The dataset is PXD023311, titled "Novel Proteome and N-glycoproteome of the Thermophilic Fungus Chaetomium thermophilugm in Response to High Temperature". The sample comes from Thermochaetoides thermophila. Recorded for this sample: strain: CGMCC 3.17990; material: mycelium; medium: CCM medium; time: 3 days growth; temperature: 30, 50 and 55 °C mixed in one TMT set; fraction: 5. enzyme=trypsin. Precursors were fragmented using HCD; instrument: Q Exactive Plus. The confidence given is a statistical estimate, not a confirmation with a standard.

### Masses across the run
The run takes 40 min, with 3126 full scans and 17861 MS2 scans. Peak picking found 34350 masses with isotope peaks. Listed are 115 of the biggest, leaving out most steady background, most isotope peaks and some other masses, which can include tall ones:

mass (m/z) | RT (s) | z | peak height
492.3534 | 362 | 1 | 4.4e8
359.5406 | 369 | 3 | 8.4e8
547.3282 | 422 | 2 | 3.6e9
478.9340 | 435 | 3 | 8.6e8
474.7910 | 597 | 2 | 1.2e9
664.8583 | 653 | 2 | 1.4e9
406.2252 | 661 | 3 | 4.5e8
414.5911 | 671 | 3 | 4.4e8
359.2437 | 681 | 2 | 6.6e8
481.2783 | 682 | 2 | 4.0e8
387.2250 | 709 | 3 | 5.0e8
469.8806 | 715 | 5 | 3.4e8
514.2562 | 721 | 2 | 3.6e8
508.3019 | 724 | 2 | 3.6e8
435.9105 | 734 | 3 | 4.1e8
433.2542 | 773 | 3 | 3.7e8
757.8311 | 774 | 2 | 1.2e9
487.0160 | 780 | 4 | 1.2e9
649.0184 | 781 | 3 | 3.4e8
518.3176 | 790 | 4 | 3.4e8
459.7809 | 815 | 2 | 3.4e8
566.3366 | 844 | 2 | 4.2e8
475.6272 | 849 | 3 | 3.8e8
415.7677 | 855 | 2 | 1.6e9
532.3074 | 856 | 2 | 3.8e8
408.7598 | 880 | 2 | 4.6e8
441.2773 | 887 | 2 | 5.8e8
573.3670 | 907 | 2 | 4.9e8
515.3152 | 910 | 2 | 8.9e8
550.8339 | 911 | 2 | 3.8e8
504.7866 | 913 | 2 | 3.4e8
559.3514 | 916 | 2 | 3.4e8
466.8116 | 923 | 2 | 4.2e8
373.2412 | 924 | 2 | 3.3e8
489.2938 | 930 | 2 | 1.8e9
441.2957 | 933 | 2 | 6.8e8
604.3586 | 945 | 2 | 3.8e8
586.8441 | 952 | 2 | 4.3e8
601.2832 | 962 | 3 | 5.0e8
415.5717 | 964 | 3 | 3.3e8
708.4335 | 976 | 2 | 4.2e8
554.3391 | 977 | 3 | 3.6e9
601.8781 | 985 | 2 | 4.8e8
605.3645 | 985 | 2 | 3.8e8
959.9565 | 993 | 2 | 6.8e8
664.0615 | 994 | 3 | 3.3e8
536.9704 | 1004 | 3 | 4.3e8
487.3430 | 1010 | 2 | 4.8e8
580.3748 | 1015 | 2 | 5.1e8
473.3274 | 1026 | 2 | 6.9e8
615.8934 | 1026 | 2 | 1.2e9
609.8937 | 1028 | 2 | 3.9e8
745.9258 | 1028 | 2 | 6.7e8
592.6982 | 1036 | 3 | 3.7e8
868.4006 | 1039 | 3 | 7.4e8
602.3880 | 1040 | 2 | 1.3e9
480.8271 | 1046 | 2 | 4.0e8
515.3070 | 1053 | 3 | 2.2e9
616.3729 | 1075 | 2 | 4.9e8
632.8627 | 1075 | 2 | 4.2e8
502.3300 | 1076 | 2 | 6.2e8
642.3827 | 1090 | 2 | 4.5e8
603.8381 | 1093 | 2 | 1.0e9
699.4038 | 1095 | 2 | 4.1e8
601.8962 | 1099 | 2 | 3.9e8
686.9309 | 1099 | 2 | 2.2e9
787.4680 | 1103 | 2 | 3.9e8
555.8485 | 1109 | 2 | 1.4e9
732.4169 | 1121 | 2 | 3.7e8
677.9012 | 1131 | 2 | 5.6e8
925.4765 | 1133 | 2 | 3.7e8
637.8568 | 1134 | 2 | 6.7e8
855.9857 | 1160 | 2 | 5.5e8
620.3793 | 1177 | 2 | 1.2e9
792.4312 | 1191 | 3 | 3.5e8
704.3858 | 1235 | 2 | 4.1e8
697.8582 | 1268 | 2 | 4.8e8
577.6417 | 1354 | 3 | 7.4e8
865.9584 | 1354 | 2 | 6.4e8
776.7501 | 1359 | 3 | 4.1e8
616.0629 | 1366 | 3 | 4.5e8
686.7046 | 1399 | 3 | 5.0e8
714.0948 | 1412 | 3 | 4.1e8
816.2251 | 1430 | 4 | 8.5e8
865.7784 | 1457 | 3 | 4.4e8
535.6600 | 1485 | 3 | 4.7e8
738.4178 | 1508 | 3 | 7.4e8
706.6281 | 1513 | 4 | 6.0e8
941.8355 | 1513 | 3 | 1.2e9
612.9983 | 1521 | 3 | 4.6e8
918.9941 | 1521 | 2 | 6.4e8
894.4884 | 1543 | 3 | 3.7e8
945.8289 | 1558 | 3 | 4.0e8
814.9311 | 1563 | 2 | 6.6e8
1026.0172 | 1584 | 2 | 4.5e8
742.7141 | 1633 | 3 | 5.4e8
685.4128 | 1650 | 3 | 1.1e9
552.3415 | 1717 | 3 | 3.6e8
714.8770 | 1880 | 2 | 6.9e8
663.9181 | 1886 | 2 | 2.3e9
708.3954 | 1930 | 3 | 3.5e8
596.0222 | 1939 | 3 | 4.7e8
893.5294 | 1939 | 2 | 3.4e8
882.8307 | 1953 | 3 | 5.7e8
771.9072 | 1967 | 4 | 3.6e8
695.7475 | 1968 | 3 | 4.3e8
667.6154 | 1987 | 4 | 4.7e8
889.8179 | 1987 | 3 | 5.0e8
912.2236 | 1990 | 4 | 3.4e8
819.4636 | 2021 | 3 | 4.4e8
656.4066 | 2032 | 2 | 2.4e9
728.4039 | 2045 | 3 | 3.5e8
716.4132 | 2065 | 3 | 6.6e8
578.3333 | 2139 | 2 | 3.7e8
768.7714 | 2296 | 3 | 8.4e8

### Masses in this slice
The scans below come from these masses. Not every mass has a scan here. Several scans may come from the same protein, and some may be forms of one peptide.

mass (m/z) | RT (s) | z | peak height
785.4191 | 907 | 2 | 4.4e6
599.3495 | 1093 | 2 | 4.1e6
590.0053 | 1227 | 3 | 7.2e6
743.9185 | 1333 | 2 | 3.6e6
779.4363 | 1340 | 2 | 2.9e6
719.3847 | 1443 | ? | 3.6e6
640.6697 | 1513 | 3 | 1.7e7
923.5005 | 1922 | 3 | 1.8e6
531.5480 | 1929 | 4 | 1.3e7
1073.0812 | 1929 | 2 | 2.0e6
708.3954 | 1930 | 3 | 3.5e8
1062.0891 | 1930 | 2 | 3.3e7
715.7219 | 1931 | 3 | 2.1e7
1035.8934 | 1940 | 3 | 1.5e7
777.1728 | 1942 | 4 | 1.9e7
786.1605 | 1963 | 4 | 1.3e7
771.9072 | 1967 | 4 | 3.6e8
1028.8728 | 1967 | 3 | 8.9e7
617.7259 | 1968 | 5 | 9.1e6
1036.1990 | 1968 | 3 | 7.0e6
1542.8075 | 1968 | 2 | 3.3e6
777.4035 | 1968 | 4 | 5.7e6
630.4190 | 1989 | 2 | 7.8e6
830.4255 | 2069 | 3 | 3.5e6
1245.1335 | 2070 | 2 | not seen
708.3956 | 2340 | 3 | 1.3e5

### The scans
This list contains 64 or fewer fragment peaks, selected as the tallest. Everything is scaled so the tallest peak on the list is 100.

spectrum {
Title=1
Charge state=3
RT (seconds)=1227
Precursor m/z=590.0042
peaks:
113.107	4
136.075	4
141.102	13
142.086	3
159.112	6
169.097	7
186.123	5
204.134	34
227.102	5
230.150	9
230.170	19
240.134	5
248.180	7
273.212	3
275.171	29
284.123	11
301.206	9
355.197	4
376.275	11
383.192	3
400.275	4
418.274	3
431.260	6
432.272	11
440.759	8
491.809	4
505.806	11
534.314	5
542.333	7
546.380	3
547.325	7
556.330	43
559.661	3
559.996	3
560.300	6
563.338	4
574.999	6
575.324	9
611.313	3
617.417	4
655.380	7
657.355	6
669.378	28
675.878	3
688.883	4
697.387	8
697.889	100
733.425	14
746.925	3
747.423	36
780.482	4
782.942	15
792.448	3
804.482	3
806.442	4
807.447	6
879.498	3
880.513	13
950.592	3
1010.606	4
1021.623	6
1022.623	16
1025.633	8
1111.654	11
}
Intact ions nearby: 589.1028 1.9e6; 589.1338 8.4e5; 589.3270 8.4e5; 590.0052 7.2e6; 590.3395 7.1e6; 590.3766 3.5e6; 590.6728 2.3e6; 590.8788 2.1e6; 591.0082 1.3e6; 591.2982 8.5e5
What each peak is: none
Call: no peptide assigned
Seems to contain ions of: (tmt)-GLYAGIK(tmt)/2 at m/z 590.38, with 376.275 y1 | 400.275 b2 | 546.380 y3 | 563.338 b3 | 617.417 y4 | 780.482 y5 | 804.482 b6

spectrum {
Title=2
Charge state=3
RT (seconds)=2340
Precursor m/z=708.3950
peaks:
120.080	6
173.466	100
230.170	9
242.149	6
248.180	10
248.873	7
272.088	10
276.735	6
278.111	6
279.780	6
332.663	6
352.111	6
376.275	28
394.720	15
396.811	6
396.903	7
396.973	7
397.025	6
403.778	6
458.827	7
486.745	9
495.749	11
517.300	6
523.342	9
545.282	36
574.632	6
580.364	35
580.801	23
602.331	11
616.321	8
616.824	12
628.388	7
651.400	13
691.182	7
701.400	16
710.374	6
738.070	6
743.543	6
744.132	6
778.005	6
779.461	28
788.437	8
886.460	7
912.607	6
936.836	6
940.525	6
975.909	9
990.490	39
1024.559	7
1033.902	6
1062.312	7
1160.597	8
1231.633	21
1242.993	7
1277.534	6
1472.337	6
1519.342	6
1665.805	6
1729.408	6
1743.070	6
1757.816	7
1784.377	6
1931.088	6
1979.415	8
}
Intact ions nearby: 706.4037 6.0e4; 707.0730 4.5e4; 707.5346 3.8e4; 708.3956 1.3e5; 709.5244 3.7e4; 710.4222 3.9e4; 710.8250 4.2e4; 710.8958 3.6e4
What each peak is: 376.275 y1 | 523.342 y2 | 580.364 y3 | 651.400 y4 | 779.461 y6 | 602.331 b4 | 701.400 b5 | 788.437 b6 | 990.490 b8 | 1160.597 b10 | 1231.633 b11 | 242.149 internal VAA | 120.080 imm. F | 230.170 tag ion
Call: (tmt)-TAAEVSSDVAAIAGAGFK(tmt)
Probability correct: 99%
Close rivals: none
Protein: Probable beta-glucosidase btgE (CTHT_0059730, G0SEU4, Chaetomium thermophilum)

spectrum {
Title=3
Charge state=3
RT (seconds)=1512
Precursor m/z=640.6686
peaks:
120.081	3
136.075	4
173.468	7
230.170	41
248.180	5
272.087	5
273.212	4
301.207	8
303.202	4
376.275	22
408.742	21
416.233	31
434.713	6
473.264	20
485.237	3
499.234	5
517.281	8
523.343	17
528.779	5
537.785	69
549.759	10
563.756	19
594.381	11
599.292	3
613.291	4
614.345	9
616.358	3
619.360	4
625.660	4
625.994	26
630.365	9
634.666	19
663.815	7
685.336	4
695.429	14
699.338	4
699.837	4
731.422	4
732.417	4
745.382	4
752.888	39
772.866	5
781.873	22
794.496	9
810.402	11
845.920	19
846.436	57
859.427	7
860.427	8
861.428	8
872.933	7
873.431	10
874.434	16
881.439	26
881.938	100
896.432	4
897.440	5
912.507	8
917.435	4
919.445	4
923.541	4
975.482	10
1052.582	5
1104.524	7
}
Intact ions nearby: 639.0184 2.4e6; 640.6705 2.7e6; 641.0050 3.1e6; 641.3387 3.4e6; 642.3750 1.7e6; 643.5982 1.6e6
What each peak is: none
Call: unassigned

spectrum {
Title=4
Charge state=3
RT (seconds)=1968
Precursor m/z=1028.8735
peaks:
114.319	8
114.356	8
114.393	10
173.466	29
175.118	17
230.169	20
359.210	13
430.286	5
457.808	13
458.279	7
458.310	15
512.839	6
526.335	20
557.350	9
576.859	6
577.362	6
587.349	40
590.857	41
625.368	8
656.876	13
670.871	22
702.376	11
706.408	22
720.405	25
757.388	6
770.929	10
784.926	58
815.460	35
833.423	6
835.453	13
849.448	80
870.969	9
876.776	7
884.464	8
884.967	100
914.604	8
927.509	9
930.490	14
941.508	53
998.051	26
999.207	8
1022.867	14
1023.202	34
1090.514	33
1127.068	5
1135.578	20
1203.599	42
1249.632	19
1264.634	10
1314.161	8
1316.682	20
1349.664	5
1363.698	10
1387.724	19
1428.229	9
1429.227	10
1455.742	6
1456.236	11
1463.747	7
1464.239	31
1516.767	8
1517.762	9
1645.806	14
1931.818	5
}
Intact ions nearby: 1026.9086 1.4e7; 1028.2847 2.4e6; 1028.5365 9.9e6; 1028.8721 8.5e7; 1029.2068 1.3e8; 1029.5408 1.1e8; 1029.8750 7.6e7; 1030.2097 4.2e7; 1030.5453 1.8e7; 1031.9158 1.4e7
What each peak is: 175.118 y1 | 458.310 y4 | 587.349 y5 | 702.376 y6 | 815.460 y7 | 930.490 y8 | 1090.514 y9 | 1203.599 y10 | 1316.682 y11 | 1387.724 y12 | 1516.767 y13 | 1645.806 y14 | 1264.634 y19 2+ | 1363.698 y21 2+ | 359.210 b1 | 458.279 b2 | 557.350 b3 | 914.604 b4 | 457.808 b4 2+ | 526.335 b5 2+ | 590.857 b6 2+ | 670.871 b7 2+ | 720.405 b8 2+ | 784.926 b9 2+ | 849.448 b10 2+ | 884.967 b11 2+ | 941.508 b12 2+ | 998.051 b13 2+ | 1135.578 b15 2+ | 1249.632 b17 2+ | 1314.161 b18 2+ | 1349.664 b19 2+ | 1455.742 b21 2+ | 1127.068 b15-NH3 2+ | 430.286 a2 | 1022.867 precursor-H2O 3+ | 1023.202 precursor-NH3 3+ | 230.169 tag ion | 1456.236 b21 2+ isotope | 1517.762 y13 isotope
Call: (tmt)-EVVK(tmt)HEC(cam)VEEAILC(cam)DIDEAVIR
Probability correct: 99%
Close rivals: none
Protein: Spermidine synthase-like protein (CTHT_0062570, G0SE62, Chaetomium thermophilum)

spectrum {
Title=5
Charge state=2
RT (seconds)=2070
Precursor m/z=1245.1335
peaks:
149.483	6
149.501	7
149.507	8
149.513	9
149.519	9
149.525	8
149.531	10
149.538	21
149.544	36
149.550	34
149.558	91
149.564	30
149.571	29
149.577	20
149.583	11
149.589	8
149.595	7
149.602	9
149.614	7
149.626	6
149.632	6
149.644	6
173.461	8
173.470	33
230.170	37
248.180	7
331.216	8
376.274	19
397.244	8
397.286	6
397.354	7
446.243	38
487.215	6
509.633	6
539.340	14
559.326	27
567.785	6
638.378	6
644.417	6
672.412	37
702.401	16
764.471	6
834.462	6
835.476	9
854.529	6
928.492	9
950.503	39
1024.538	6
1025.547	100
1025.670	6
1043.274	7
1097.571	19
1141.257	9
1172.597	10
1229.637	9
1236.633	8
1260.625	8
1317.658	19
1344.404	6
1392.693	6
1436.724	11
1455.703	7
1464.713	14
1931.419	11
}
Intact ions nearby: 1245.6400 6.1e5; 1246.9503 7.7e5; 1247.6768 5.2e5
What each peak is: 376.274 y1 | 539.340 y2 | 702.401 y3 | 928.492 y5 | 1025.547 y6 | 1172.597 y7 | 1229.637 y8 | 1392.693 y9 | 331.216 b1 | 446.243 b2 | 559.326 b3 | 672.412 b4 | 835.476 b5 | 950.503 b6 | 1097.571 b7 | 1260.625 b8 | 1317.658 b9 | 1464.713 b10 | 644.417 a4 | 1436.724 a10 | 1236.633 precursor-NH3 2+ | 487.215 internal PPEY | 230.170 tag ion
Call: (tmt)-TDLIYDFYGFPPEYYK(tmt)
Probability correct: 99%
Close rivals: none
Protein: Putative ferrous iron binding protein (CTHT_0012380, G0S153, Chaetomium thermophilum)

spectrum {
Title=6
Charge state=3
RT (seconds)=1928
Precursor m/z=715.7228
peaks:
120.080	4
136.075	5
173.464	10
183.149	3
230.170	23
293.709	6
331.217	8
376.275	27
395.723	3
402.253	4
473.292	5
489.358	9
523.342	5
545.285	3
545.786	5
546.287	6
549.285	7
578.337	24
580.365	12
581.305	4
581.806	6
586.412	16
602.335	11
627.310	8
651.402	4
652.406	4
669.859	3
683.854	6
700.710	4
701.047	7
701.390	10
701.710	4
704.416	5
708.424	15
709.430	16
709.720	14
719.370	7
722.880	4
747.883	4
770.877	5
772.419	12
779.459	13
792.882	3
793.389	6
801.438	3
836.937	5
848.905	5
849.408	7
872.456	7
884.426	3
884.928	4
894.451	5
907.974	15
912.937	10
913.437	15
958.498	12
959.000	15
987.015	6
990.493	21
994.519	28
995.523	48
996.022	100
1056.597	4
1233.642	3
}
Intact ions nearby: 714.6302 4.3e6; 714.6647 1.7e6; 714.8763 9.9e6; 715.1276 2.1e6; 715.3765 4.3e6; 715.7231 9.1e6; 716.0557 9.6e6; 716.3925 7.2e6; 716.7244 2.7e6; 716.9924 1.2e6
What each peak is: none
Call: unassigned

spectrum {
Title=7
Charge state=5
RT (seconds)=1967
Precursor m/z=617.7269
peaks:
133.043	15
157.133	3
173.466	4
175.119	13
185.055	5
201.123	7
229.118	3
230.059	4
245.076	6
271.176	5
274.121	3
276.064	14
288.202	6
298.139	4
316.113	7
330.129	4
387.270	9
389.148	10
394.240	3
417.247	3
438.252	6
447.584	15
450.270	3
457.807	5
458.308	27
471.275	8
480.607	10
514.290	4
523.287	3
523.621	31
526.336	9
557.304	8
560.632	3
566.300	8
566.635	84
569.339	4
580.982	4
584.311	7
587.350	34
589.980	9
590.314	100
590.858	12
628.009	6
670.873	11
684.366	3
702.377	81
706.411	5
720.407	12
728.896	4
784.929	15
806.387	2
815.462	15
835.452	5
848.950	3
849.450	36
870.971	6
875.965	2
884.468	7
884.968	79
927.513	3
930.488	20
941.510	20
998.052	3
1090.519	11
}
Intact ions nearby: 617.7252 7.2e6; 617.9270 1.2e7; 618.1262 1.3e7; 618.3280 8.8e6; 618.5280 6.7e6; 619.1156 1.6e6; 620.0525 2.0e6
The same neutral mass as scan 4, at another charge and at about the same time. The peaks in common include that scan's b13 2+, y1, y4, y5, y6, y7, y8 and y9.
What each peak is: 175.119 y1 | 288.202 y2 | 387.270 y3 | 458.308 y4 | 587.350 y5 | 702.377 y6 | 815.462 y7 | 930.488 y8 | 1090.519 y9 | 457.807 b4 2+ | 526.336 b5 2+ | 590.858 b6 2+ | 394.240 b6 3+ | 670.873 b7 2+ | 447.584 b7 3+ | 720.407 b8 2+ | 480.607 b8 3+ | 784.929 b9 2+ | 523.621 b9 3+ | 849.450 b10 2+ | 566.635 b10 3+ | 884.968 b11 2+ | 590.314 b11 3+ | 941.510 b12 2+ | 628.009 b12 3+ | 998.052 b13 2+ | 271.176 y2-NH3 | 569.339 y5-H2O | 684.366 y6-H2O | 875.965 b11-H2O 2+ | 201.123 internal VE-CO | 229.118 internal VE | 245.076 internal DE | 274.121 internal LC(cam) | 276.064 internal C(cam)D | 316.113 internal DEA | 330.129 internal EEA | 389.148 internal EC(cam)V | 133.043 imm. C(cam)
Call: (tmt)-EVVK(tmt)HEC(cam)VEEAILC(cam)DIDEAVIR
Probability correct: 99%
Close rivals: none
Protein: Spermidine synthase-like protein (CTHT_0062570, G0SE62, Chaetomium thermophilum)

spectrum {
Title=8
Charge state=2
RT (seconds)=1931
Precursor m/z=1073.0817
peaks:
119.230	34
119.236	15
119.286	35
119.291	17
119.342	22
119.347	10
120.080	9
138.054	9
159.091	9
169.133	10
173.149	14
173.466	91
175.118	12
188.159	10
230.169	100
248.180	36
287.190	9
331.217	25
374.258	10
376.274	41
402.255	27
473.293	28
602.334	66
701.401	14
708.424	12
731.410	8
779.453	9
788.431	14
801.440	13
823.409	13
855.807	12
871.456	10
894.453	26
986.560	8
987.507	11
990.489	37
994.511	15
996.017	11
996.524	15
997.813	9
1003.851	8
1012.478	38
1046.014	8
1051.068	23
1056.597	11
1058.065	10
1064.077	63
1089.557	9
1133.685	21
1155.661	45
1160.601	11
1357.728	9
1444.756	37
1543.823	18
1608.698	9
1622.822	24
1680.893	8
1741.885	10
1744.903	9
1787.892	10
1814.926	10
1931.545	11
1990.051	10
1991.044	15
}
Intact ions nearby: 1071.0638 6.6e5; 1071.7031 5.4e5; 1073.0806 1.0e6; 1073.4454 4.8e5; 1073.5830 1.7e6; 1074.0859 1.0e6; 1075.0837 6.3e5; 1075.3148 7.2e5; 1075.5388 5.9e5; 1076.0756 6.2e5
What each peak is: none
Call: unidentified

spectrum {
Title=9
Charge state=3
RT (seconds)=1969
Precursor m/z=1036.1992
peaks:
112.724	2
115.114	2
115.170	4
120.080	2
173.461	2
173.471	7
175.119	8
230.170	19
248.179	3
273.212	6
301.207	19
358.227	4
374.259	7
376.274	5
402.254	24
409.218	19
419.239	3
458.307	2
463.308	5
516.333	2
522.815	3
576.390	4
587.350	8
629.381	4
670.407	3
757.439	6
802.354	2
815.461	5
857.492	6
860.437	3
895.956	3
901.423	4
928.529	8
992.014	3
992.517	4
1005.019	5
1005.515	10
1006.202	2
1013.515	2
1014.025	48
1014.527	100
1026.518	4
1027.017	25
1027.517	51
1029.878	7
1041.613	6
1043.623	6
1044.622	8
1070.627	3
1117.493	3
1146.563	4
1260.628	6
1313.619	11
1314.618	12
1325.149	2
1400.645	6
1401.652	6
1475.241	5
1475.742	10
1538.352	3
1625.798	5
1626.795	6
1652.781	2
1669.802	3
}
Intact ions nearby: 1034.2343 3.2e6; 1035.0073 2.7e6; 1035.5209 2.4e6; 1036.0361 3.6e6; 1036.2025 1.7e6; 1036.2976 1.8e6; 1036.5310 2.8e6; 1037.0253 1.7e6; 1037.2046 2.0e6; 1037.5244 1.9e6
What each peak is: 175.119 y1 | 458.307 y4 | 587.350 y5 | 815.461 y7 | 860.437 b10 2+ | 895.956 b11 2+ | 1146.563 b15 2+ | 1260.628 b17 2+ | 1325.149 b18 2+ | 230.170 tag ion
Call: (tmt)-EVVK(tmt)HEC(cam)VEEAILC(cam)DIDEAVIR with a sodium ion in place of a proton (+21.982 Da); the site is not settled
Probability correct: 40%
Close rivals: none
Protein: Spermidine synthase-like protein (CTHT_0062570, G0SE62, Chaetomium thermophilum), if the peptide is right

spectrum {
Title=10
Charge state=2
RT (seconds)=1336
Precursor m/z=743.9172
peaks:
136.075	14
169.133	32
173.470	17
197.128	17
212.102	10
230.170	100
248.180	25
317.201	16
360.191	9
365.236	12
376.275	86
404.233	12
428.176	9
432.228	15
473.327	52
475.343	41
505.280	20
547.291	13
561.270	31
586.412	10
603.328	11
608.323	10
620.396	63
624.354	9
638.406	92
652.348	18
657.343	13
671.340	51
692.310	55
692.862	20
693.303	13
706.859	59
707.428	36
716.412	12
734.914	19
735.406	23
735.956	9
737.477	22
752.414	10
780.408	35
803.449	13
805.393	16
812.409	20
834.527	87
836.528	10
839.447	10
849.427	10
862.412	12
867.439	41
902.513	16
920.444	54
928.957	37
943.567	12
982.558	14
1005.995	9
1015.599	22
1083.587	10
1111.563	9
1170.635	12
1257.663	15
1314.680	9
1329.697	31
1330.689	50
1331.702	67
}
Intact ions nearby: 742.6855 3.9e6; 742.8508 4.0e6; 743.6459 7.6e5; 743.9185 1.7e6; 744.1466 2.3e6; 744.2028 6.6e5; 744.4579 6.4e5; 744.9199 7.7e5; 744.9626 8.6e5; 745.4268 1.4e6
What each peak is: 376.275 y1 | 620.396 y3 | 707.428 y4 | 982.558 y6 | 1170.635 y8 | 317.201 b1 | 404.233 b2 | 505.280 b3 | 652.348 b4 | 780.408 b5 | 867.439 b6 | 1111.563 b8 | 849.427 b6-H2O | 624.354 a4 | 752.414 a5 | 839.447 a6 | 734.914 precursor-H2O 2+ | 735.406 precursor-NH3 2+ | 230.170 tag ion
Call: (tmt)-SSTFQSPFK(tmt)
Probability correct: 99%
Close rivals: none
Protein: Cytochrome b-c1 complex subunit Rieske, mitochondrial (CTHT_0036520, G0S7E0, Chaetomium thermophilum)

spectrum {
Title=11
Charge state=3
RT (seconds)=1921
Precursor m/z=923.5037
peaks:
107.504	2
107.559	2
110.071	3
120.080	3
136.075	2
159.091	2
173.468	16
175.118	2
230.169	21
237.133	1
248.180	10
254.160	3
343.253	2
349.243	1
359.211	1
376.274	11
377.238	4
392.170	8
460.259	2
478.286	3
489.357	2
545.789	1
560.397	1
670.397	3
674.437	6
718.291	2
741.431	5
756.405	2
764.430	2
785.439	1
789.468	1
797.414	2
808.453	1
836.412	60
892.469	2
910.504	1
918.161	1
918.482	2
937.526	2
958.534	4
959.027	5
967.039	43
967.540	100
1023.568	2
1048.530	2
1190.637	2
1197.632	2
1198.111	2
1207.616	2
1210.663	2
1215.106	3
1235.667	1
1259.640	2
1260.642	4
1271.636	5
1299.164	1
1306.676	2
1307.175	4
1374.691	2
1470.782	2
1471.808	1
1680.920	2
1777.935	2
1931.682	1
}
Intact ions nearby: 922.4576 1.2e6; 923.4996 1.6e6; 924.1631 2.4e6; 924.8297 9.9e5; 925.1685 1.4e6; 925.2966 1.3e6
What each peak is: 376.274 y1 | 489.357 y2 | 560.397 y3 | 674.437 y4 | 789.468 y5 | 1023.568 y7 | 967.039 y15 2+ | 377.238 b1 | 478.286 b2 | 836.412 b5 | 460.259 y6-NH3 2+ | 958.534 y15-NH3 2+ | 349.243 a1 | 120.080 imm. F | 136.075 imm. Y | 159.091 imm. W | 230.169 tag ion
Call: (tmt)-FTWGDPRPLPYSVSFDNALK(tmt)
Probability correct: 90%
Close rivals: none
Protein: Putative ferrous iron binding protein (CTHT_0012380, G0S153, Chaetomium thermophilum)

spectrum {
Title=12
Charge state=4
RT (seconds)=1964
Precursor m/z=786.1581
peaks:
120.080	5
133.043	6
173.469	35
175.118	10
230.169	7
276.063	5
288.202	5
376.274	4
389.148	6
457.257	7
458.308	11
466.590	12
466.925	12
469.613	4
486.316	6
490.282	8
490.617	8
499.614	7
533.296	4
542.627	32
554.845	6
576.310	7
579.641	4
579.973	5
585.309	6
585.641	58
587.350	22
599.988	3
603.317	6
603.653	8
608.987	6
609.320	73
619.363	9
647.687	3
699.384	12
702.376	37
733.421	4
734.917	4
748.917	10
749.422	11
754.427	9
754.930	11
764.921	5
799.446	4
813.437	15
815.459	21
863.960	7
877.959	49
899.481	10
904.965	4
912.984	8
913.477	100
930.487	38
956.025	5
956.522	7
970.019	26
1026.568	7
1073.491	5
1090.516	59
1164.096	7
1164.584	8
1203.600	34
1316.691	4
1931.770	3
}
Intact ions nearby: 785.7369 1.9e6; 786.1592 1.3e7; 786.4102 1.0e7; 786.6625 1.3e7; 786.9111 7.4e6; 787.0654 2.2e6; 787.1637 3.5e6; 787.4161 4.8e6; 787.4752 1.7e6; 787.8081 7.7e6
Against scan 4, this peptide measures about 57.00 Da heavier. Shared peaks include scan 4's y4, y5, y6, y7, y8, y9, y10 and y11. Moved by the same mass, divided by the ion's charge: scan 4's b4 2+ to 486.316, b5 2+ to 554.845, b6 2+ to 619.363, b7 2+ to 699.384, b8 2+ to 748.917.
What each peak is: 175.118 y1 | 288.202 y2 | 458.308 y4 | 587.350 y5 | 702.376 y6 | 815.459 y7 | 930.487 y8 | 1090.516 y9 | 1203.600 y10 | 1316.691 y11 | 486.316 b4 2+ | 554.845 b5 2+ | 619.363 b6 2+ | 699.384 b7 2+ | 466.590 b7 3+ | 748.917 b8 2+ | 499.614 b8 3+ | 813.437 b9 2+ | 542.627 b9 3+ | 877.959 b10 2+ | 585.641 b10 3+ | 913.477 b11 2+ | 609.320 b11 3+ | 970.019 b12 2+ | 1026.568 b13 2+ | 1164.096 b15 2+ | 1073.491 y9-NH3 | 904.965 b11-NH3 2+ | 276.063 internal C(cam)D | 389.148 internal EC(cam)V | 133.043 imm. C(cam) | 230.169 tag ion | 466.925 b7 3+ isotope | 749.422 b8 2+ isotope
Call: (tmt)-E(cam)VVK(tmt)HEC(cam)VEEAILC(cam)DIDEAVIR
Probability correct: 50%
Close rivals: (tmt)-EVVK(tmt)H(cam)EC(cam)VEEAILC(cam)DIDEAVIR (prob. 20%)
Protein: Spermidine synthase-like protein (CTHT_0062570, G0SE62, Chaetomium thermophilum), if the peptide is right

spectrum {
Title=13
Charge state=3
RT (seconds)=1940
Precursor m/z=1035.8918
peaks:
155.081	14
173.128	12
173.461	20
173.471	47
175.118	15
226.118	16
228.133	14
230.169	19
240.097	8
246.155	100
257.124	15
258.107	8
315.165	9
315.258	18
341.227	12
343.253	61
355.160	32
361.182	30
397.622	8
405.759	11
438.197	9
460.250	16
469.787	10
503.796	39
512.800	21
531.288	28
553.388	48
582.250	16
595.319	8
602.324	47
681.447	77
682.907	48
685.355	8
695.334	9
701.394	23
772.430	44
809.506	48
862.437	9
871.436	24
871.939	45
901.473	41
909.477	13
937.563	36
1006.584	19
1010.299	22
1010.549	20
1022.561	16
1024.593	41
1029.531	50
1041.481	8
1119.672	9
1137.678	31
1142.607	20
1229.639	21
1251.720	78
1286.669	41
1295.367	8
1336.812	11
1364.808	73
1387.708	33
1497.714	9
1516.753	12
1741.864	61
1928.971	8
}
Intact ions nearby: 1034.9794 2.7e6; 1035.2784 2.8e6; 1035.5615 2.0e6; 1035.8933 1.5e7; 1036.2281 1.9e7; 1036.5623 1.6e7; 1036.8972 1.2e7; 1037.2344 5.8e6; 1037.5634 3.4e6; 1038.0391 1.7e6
What each peak is: 175.118 y1 | 246.155 y2 | 361.182 y3 | 460.250 y4 | 531.288 y5 | 602.324 y6 | 701.394 y7 | 772.430 y8 | 901.473 y9 | 1029.531 y10 | 1142.607 y11 | 1229.639 y12 | 1286.669 y13 | 1387.708 y14 | 1516.753 y15 | 1741.864 y18 | 871.436 y18 2+ | 343.253 b1 | 553.388 b3 | 681.447 b4 | 809.506 b5 | 937.563 b6 | 1024.593 b7 | 1137.678 b8 | 1251.720 b9 | 1364.808 b10 | 685.355 y14-H2O 2+ | 862.437 y18-H2O 2+ | 1006.584 b7-H2O | 1119.672 b8-H2O | 315.258 a1 | 1336.812 a10 | 155.081 internal PG | 226.118 internal PGA | 228.133 internal IN | 240.097 internal QE-H2O | 257.124 internal QQ | 258.107 internal QE | 315.165 internal SIN | 355.160 internal PGAE | 595.319 internal PLQQQ | 230.169 tag ion | 871.939 y18 2+ isotope
Call: (tmt)-IPLQQQSINLPGAETGSLQEAVAAVDAR
Probability correct: 99%
Close rivals: none
Protein: Large ribosomal subunit protein mL54 (CTHT_0060210, G0SEZ2, Chaetomium thermophilum)

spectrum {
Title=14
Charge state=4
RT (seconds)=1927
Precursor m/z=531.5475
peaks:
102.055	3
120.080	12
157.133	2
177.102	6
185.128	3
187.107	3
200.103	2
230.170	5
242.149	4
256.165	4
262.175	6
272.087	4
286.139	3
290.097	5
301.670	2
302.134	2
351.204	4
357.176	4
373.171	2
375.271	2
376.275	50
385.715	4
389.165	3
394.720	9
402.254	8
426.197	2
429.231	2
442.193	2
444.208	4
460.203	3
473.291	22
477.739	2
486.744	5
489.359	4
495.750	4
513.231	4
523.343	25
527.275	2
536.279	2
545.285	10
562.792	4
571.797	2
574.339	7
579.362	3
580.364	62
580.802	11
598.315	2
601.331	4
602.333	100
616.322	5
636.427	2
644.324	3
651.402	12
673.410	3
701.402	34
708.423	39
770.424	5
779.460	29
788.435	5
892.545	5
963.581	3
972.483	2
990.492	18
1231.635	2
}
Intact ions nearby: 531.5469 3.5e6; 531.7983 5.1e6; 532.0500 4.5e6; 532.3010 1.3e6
The same neutral mass as scan 2, at another charge, but 7 min earlier. Shared peaks include that scan's b6, b8, b11, y1, y2, y3, y4 and y6.
What each peak is: 376.275 y1 | 523.343 y2 | 262.175 y2 2+ | 580.364 y3 | 651.402 y4 | 708.423 y5 | 779.460 y6 | 892.545 y7 | 963.581 y8 | 402.254 b2 | 473.291 b3 | 602.333 b4 | 701.402 b5 | 788.435 b6 | 990.492 b8 | 1231.635 b11 | 770.424 b6-H2O | 972.483 b8-H2O | 574.339 a4 | 673.410 a5 | 157.133 internal AI-CO | 185.128 internal AI | 187.107 internal VS | 200.103 internal AGA | 242.149 internal VAA | 256.165 internal AAI | 272.087 internal SSD-H2O | 286.139 internal DVA | 290.097 internal SSD | 302.134 internal SDV | 357.176 internal DVAA | 373.171 internal SDVA | 389.165 internal VSSD | 102.055 imm. E | 120.080 imm. F | 230.170 tag ion
Call: (tmt)-TAAEVSSDVAAIAGAGFK(tmt)
Probability correct: 99%
Close rivals: none
Protein: Probable beta-glucosidase btgE (CTHT_0059730, G0SEU4, Chaetomium thermophilum)

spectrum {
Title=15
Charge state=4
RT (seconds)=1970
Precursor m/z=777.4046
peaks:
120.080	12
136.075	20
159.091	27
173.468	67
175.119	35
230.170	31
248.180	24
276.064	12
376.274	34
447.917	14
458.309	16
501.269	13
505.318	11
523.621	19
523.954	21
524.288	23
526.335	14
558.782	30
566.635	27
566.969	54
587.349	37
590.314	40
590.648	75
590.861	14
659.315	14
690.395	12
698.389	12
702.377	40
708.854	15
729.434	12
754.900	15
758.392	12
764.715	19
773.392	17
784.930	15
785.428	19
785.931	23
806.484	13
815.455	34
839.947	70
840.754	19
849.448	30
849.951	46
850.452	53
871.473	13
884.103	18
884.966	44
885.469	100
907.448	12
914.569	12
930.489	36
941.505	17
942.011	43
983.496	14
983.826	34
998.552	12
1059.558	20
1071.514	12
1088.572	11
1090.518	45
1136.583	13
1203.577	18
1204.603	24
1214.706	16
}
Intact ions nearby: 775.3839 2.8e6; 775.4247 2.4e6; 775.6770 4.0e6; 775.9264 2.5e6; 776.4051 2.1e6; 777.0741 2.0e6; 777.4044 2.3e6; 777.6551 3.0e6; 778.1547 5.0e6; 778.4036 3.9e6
What each peak is: none
Call: no peptide assigned

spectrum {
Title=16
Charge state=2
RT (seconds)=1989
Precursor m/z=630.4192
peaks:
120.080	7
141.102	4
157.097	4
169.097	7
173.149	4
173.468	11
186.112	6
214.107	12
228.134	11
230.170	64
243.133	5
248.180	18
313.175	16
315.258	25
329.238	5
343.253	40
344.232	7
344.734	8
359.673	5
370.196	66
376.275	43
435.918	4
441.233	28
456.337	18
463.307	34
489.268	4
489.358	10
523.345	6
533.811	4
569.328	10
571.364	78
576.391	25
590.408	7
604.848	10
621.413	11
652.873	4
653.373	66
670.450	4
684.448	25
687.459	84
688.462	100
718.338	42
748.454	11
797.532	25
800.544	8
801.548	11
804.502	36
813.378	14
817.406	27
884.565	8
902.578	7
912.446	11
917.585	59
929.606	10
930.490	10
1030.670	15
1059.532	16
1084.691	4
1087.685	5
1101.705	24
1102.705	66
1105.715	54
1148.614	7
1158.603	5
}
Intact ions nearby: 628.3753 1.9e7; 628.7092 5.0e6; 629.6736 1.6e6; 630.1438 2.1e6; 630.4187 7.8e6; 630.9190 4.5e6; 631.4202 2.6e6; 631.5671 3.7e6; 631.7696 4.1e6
What each peak is: 376.275 y1 | 463.307 y2 | 576.391 y3 | 804.502 y5 | 917.585 y6 | 343.253 b1 | 456.337 b2 | 571.364 b3 | 684.448 b4 | 797.532 b5 | 884.565 b6 | 315.258 a1 | 621.413 precursor-H2O 2+ | 230.170 tag ion
Call: (tmt)-ILDLLSK(tmt)
Probability correct: 95%
Close rivals: none
Protein: Putative ferrous iron binding protein (CTHT_0012380, G0S153, Chaetomium thermophilum)

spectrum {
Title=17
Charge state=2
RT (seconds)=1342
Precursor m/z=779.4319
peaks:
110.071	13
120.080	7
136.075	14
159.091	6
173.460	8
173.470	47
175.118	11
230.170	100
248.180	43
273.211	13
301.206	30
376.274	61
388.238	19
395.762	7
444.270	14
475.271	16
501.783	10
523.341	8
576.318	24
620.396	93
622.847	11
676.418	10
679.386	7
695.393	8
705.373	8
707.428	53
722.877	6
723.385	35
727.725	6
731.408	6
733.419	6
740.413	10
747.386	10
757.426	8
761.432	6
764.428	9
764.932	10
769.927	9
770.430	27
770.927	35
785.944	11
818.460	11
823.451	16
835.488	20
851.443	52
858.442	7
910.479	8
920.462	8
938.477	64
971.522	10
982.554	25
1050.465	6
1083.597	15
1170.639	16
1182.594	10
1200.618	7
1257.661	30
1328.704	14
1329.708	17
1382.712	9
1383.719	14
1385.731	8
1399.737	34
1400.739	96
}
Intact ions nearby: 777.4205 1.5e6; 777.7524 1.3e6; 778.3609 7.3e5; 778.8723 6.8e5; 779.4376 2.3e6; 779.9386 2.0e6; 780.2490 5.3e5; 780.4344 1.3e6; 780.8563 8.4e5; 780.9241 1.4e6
Against scan 10, the neutral mass is about 71.03 Da heavier. Recurring here: scan 10's y1, y3, y4, y6 and y8. Moved by the same mass: scan 10's b1 to 388.238 (b2 here), b2 to 475.271 (b3 here), b3 to 576.318 (b4 here), b4 to 723.385 (b5 here), b5 to 851.443 (b6 here).
What each peak is: 376.274 y1 | 523.341 y2 | 620.396 y3 | 707.428 y4 | 835.488 y5 | 982.554 y6 | 1083.597 y7 | 1170.639 y8 | 1257.661 y9 | 301.206 b1 | 388.238 b2 | 475.271 b3 | 576.318 b4 | 723.385 b5 | 851.443 b6 | 938.477 b7 | 1182.594 b9 | 818.460 y5-NH3 | 705.373 b5-H2O | 920.462 b7-H2O | 273.211 a1 | 695.393 a5 | 823.451 a6 | 910.479 a7 | 770.430 precursor-H2O 2+ | 770.927 precursor-NH3 2+ | 120.080 imm. F | 230.170 tag ion
Call: (tmt)-ASSTFQSPFK(tmt)
Probability correct: 99%
Close rivals: none
Protein: Cytochrome b-c1 complex subunit Rieske, mitochondrial (CTHT_0036520, G0S7E0, Chaetomium thermophilum)

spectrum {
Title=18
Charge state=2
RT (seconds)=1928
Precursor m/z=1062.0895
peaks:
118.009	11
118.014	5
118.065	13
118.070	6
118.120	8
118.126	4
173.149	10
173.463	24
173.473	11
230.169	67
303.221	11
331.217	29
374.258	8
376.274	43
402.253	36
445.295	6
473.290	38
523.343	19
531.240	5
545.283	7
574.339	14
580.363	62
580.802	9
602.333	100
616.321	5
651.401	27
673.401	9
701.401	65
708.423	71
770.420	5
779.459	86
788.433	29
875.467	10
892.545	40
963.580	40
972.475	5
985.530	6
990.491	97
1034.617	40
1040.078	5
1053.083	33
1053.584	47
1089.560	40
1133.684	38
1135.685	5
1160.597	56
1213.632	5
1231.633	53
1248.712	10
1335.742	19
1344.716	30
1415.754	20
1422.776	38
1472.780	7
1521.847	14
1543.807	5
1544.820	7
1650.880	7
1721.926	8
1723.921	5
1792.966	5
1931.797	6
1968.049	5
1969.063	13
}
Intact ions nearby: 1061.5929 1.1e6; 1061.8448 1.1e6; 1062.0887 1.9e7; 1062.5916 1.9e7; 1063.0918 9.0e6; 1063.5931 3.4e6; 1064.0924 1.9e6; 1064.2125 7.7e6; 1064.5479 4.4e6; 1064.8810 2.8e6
Same neutral mass as scan 2, at another charge, but 7 min earlier. The peaks in common include scan 2's b8, b10, b11, y1, y2, y3, y4 and y6.
What each peak is: 376.274 y1 | 523.343 y2 | 580.363 y3 | 651.401 y4 | 708.423 y5 | 779.459 y6 | 892.545 y7 | 963.580 y8 | 1034.617 y9 | 1133.684 y10 | 1248.712 y11 | 1335.742 y12 | 1422.776 y13 | 1521.847 y14 | 1650.880 y15 | 1721.926 y16 | 1792.966 y17 | 331.217 b1 | 402.253 b2 | 473.290 b3 | 602.333 b4 | 701.401 b5 | 788.433 b6 | 875.467 b7 | 990.491 b8 | 1089.560 b9 | 1160.597 b10 | 1231.633 b11 | 1344.716 b12 | 1415.754 b13 | 1472.780 b14 | 1543.807 b15 | 770.420 b6-H2O | 972.475 b8-H2O | 1213.632 b11-H2O | 303.221 a1 | 374.258 a2 | 445.295 a3 | 574.339 a4 | 1053.083 precursor-H2O 2+ | 1053.584 precursor-NH3 2+ | 230.169 tag ion | 1544.820 b15 isotope
Call: (tmt)-TAAEVSSDVAAIAGAGFK(tmt)
Probability correct: 99%
Close rivals: none
Protein: Probable beta-glucosidase btgE (CTHT_0059730, G0SEU4, Chaetomium thermophilum)

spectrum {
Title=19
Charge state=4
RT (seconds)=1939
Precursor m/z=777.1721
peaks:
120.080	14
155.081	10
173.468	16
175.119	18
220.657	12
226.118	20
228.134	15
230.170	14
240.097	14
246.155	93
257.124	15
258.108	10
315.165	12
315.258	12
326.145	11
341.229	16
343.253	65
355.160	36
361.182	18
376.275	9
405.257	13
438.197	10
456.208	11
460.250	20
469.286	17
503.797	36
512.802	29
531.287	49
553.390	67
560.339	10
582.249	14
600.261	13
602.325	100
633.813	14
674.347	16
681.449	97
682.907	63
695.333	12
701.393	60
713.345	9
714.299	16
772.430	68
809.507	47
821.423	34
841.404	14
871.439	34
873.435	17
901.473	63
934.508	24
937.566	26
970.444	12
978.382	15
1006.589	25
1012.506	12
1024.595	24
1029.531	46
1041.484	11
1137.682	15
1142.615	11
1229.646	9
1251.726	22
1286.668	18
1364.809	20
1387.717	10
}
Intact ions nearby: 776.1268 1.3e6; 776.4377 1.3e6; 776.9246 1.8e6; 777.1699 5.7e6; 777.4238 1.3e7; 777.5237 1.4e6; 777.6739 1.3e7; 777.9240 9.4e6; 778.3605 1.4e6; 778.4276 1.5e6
Same neutral mass as scan 13, at another charge and at about the same time. Shared peaks include that scan's y8, y9, y10, y11, y12, y13, y14 and y18 2+.
What each peak is: 175.119 y1 | 246.155 y2 | 361.182 y3 | 460.250 y4 | 531.287 y5 | 602.325 y6 | 701.393 y7 | 772.430 y8 | 901.473 y9 | 1029.531 y10 | 1142.615 y11 | 1229.646 y12 | 1286.668 y13 | 1387.717 y14 | 871.439 y18 2+ | 343.253 b1 | 553.390 b3 | 681.449 b4 | 809.507 b5 | 937.566 b6 | 1024.595 b7 | 1137.682 b8 | 1251.726 b9 | 1364.809 b10 | 1012.506 y10-NH3 | 1006.589 b7-H2O | 315.258 a1 | 155.081 internal PG | 226.118 internal PGA | 228.134 internal IN | 240.097 internal QE-H2O | 257.124 internal QQ | 258.108 internal QE | 315.165 internal SIN | 355.160 internal PGAE | 456.208 internal PGAET | 230.170 tag ion
Call: (tmt)-IPLQQQSINLPGAETGSLQEAVAAVDAR
Probability correct: 99%
Close rivals: none
Protein: Large ribosomal subunit protein mL54 (CTHT_0060210, G0SEZ2, Chaetomium thermophilum)

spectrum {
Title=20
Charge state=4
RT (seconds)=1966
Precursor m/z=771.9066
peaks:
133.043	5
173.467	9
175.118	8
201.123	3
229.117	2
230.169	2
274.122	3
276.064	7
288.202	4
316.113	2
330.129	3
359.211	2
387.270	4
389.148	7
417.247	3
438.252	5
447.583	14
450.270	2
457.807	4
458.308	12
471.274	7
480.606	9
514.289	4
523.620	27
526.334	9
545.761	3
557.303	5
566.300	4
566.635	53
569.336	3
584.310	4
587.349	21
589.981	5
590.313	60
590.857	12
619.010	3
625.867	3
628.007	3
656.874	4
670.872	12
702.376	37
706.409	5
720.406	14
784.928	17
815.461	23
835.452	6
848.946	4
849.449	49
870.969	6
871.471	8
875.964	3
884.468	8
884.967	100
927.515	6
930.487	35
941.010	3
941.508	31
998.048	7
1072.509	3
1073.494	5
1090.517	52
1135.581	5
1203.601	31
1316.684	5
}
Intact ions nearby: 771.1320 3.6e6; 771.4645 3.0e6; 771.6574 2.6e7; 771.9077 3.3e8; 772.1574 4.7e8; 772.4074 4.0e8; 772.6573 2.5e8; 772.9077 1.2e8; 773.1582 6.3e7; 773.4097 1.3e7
The same neutral mass as scan 7, at another charge and at about the same time. The peaks in common include scan 7's y2, y3, y4, y5, y6, y7, y8 and y9.
What each peak is: 175.118 y1 | 288.202 y2 | 387.270 y3 | 458.308 y4 | 587.349 y5 | 702.376 y6 | 815.461 y7 | 930.487 y8 | 1090.517 y9 | 545.761 y9 2+ | 1203.601 y10 | 1316.684 y11 | 359.211 b1 | 457.807 b4 2+ | 526.334 b5 2+ | 590.857 b6 2+ | 670.872 b7 2+ | 447.583 b7 3+ | 720.406 b8 2+ | 480.606 b8 3+ | 784.928 b9 2+ | 523.620 b9 3+ | 849.449 b10 2+ | 566.635 b10 3+ | 884.967 b11 2+ | 590.313 b11 3+ | 941.508 b12 2+ | 628.007 b12 3+ | 998.048 b13 2+ | 1135.581 b15 2+ | 569.336 y5-H2O | 1072.509 y9-H2O | 1073.494 y9-NH3 | 875.964 b11-H2O 2+ | 201.123 internal VE-CO | 229.117 internal VE | 274.122 internal LC(cam) | 276.064 internal C(cam)D | 316.113 internal DEA | 330.129 internal EEA | 389.148 internal EC(cam)V | 133.043 imm. C(cam) | 230.169 tag ion
Call: (tmt)-EVVK(tmt)HEC(cam)VEEAILC(cam)DIDEAVIR
Probability correct: 99%
Close rivals: none
Protein: Spermidine synthase-like protein (CTHT_0062570, G0SE62, Chaetomium thermophilum)

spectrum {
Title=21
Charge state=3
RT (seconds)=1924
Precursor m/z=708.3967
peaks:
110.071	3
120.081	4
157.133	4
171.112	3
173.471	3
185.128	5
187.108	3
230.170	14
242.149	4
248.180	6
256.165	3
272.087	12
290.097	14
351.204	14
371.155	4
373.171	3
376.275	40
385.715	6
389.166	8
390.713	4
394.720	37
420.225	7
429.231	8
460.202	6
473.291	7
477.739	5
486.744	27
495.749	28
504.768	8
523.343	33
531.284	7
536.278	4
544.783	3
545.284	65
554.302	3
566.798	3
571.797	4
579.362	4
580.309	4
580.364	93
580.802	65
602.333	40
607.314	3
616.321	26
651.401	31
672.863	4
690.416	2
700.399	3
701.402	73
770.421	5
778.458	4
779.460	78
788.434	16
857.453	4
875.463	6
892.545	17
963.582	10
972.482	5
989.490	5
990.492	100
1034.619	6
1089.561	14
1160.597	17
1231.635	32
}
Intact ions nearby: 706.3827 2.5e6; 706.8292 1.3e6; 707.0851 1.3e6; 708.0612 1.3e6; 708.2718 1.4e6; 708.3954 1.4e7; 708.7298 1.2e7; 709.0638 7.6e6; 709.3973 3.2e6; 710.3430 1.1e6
The same neutral mass as scan 18, at another charge and at about the same time. Recurring here: that scan's y1, y2, y3, y4, y6, y7, y8 and y9.
What each peak is: 376.275 y1 | 523.343 y2 | 580.364 y3 | 651.401 y4 | 779.460 y6 | 892.545 y7 | 963.582 y8 | 1034.619 y9 | 473.291 b3 | 602.333 b4 | 701.402 b5 | 788.434 b6 | 875.463 b7 | 990.492 b8 | 1089.561 b9 | 1160.597 b10 | 1231.635 b11 | 770.421 b6-H2O | 857.453 b7-H2O | 972.482 b8-H2O | 157.133 internal AI-CO | 171.112 internal VA | 185.128 internal AI | 187.108 internal VS | 242.149 internal VAA | 256.165 internal AAI | 272.087 internal SSD-H2O | 290.097 internal SSD | 373.171 internal SDVA | 389.166 internal VSSD | 120.081 imm. F | 230.170 tag ion
Call: (tmt)-TAAEVSSDVAAIAGAGFK(tmt)
Probability correct: 99%
Close rivals: none
Protein: Probable beta-glucosidase btgE (CTHT_0059730, G0SEU4, Chaetomium thermophilum)

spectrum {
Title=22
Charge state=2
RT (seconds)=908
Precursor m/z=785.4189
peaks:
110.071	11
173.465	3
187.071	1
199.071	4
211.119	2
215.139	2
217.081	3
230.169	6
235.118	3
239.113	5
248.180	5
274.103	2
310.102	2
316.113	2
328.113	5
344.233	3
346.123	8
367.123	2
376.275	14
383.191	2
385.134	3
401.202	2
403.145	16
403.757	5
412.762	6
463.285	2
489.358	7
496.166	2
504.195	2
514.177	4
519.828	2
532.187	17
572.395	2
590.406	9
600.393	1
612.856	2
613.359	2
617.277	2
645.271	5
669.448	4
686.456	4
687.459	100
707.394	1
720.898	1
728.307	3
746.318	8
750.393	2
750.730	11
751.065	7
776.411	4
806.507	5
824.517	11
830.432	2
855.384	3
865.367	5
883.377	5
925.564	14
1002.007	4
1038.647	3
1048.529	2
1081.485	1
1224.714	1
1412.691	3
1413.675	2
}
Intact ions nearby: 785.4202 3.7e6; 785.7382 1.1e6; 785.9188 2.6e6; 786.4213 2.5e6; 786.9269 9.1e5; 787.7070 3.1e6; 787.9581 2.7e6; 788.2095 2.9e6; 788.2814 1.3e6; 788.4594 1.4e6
What each peak is: 376.275 y1 | 489.358 y2 | 590.406 y3 | 687.459 y4 | 824.517 y5 | 925.564 y6 | 463.285 y6 2+ | 1038.647 y7 | 519.828 y7 2+ | 1224.714 y9 | 612.856 y9 2+ | 720.898 y11 2+ | 217.081 b2 | 346.123 b3 | 403.145 b4 | 532.187 b5 | 645.271 b6 | 746.318 b7 | 883.377 b8 | 1081.485 b10 | 572.395 y3-H2O | 669.448 y4-H2O | 806.507 y5-H2O | 199.071 b2-H2O | 328.113 b3-H2O | 385.134 b4-H2O | 514.177 b5-H2O | 728.307 b7-H2O | 865.367 b8-H2O | 504.195 a5 | 617.277 a6 | 855.384 a8 | 776.411 precursor-H2O 2+ | 187.071 internal EG | 211.119 internal TH-CO | 215.139 internal IT | 235.118 internal HP | 239.113 internal TH | 274.103 internal SEG | 316.113 internal EGE | 401.202 internal GEIT | 110.071 imm. H | 230.169 tag ion | 613.359 y9 2+ isotope
Call: (ac)-SSEGEITHPTIK(tmt)
Probability correct: 99%
Close rivals: none
Protein: Spermidine synthase-like protein (CTHT_0062570, G0SE62, Chaetomium thermophilum)

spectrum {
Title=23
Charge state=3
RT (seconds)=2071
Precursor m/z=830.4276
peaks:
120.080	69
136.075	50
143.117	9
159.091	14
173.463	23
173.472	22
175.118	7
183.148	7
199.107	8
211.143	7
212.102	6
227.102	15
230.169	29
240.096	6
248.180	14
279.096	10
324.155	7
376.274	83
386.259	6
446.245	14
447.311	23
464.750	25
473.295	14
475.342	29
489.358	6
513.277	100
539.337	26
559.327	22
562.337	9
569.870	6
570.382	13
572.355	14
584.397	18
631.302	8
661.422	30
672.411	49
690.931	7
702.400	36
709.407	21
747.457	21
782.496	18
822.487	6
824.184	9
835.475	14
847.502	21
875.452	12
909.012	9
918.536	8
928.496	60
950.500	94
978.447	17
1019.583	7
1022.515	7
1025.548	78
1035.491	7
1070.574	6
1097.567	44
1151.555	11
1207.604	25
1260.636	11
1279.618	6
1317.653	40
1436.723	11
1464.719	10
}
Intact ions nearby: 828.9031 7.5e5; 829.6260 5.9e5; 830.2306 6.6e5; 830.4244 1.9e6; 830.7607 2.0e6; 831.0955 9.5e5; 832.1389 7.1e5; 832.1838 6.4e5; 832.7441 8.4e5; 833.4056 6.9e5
Same neutral mass as scan 5, at another charge and at about the same time. Shared peaks include that scan's b8, b9, b10, y1, y2, y3, y5 and y6.
What each peak is: 376.274 y1 | 539.337 y2 | 702.400 y3 | 928.496 y5 | 464.750 y5 2+ | 1025.548 y6 | 513.277 y6 2+ | 1022.515 y14 2+ | 446.245 b2 | 559.327 b3 | 672.411 b4 | 835.475 b5 | 950.500 b6 | 1097.567 b7 | 1260.636 b8 | 1317.653 b9 | 1464.719 b10 | 1436.723 a10 | 199.107 internal PE-CO | 227.102 internal PE | 279.096 internal YD | 324.155 internal PPE | 120.080 imm. F | 136.075 imm. Y | 230.169 tag ion
Call: (tmt)-TDLIYDFYGFPPEYYK(tmt)
Probability correct: 99%
Close rivals: none
Protein: Putative ferrous iron binding protein (CTHT_0012380, G0S153, Chaetomium thermophilum)

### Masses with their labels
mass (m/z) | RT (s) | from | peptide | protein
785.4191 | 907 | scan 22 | (ac)-SSEGEITHPTIK(tmt) | Spermidine synthase-like protein (G0SE62)
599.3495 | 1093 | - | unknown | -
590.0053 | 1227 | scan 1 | unknown | -
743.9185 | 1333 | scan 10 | (tmt)-SSTFQSPFK(tmt) | Cytochrome b-c1 complex subunit Rieske, mitochondrial (G0S7E0)
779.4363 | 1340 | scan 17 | (tmt)-ASSTFQSPFK(tmt) | Cytochrome b-c1 complex subunit Rieske, mitochondrial (G0S7E0)
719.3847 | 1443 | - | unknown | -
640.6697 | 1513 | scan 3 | unknown | -
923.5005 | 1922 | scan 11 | (tmt)-FTWGDPRPLPYSVSFDNALK(tmt) | Putative ferrous iron binding protein (G0S153)
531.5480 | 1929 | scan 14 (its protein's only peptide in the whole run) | (tmt)-TAAEVSSDVAAIAGAGFK(tmt) | Probable beta-glucosidase btgE (G0SEU4) (rests on one peptide)
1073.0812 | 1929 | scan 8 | unknown | -
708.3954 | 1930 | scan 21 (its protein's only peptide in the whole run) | (tmt)-TAAEVSSDVAAIAGAGFK(tmt) | Probable beta-glucosidase btgE (G0SEU4) (rests on one peptide)
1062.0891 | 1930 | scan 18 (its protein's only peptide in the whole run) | (tmt)-TAAEVSSDVAAIAGAGFK(tmt) | Probable beta-glucosidase btgE (G0SEU4) (rests on one peptide)
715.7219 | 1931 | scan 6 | unknown | -
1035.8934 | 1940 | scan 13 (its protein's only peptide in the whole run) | (tmt)-IPLQQQSINLPGAETGSLQEAVAAVDAR | Large ribosomal subunit protein mL54 (G0SEZ2) (rests on one peptide)
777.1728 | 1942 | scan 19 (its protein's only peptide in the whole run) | (tmt)-IPLQQQSINLPGAETGSLQEAVAAVDAR | Large ribosomal subunit protein mL54 (G0SEZ2) (rests on one peptide)
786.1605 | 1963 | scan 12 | (tmt)-E(cam)VVK(tmt)HEC(cam)VEEAILC(cam)DIDEAVIR (uncertain) | Spermidine synthase-like protein (G0SE62), if the peptide is right
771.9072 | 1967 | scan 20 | (tmt)-EVVK(tmt)HEC(cam)VEEAILC(cam)DIDEAVIR | Spermidine synthase-like protein (G0SE62)
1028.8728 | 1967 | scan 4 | (tmt)-EVVK(tmt)HEC(cam)VEEAILC(cam)DIDEAVIR | Spermidine synthase-like protein (G0SE62)
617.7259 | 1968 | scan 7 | (tmt)-EVVK(tmt)HEC(cam)VEEAILC(cam)DIDEAVIR | Spermidine synthase-like protein (G0SE62)
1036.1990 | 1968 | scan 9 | (tmt)-EVVK(tmt)HEC(cam)VEEAILC(cam)DIDEAVIR with a sodium ion in place of a proton (+21.982 Da); the site is not settled (only a guess) | Spermidine synthase-like protein (G0SE62), if the peptide is right
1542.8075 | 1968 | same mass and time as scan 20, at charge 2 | (tmt)-EVVK(tmt)HEC(cam)VEEAILC(cam)DIDEAVIR | Spermidine synthase-like protein (G0SE62)
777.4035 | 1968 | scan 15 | unknown | -
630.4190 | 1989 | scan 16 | (tmt)-ILDLLSK(tmt) | Putative ferrous iron binding protein (G0S153)
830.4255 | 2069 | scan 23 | (tmt)-TDLIYDFYGFPPEYYK(tmt) | Putative ferrous iron binding protein (G0S153)
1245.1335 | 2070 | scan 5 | (tmt)-TDLIYDFYGFPPEYYK(tmt) | Putative ferrous iron binding protein (G0S153)
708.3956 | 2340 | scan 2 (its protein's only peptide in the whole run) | (tmt)-TAAEVSSDVAAIAGAGFK(tmt) | Probable beta-glucosidase btgE (G0SEU4) (rests on one peptide)

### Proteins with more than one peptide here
- Scans 4, 7, 20 and 22: 2 peptides of Spermidine synthase-like protein (CTHT_0062570, G0SE62, Chaetomium thermophilum). These scans cover residues 2-13 and 106-127 of its 296 residues. Scans 9 and 12 may belong here too.
- Scans 5, 11, 16 and 23: 3 peptides of Putative ferrous iron binding protein (CTHT_0012380, G0S153, Chaetomium thermophilum). These scans cover residues 142-157, 172-178 and 259-278 of its 349 residues.
- Scans 10 and 17: 2 peptides of Cytochrome b-c1 complex subunit Rieske, mitochondrial (CTHT_0036520, G0S7E0, Chaetomium thermophilum). These scans cover residues 38-47 of its 235 residues.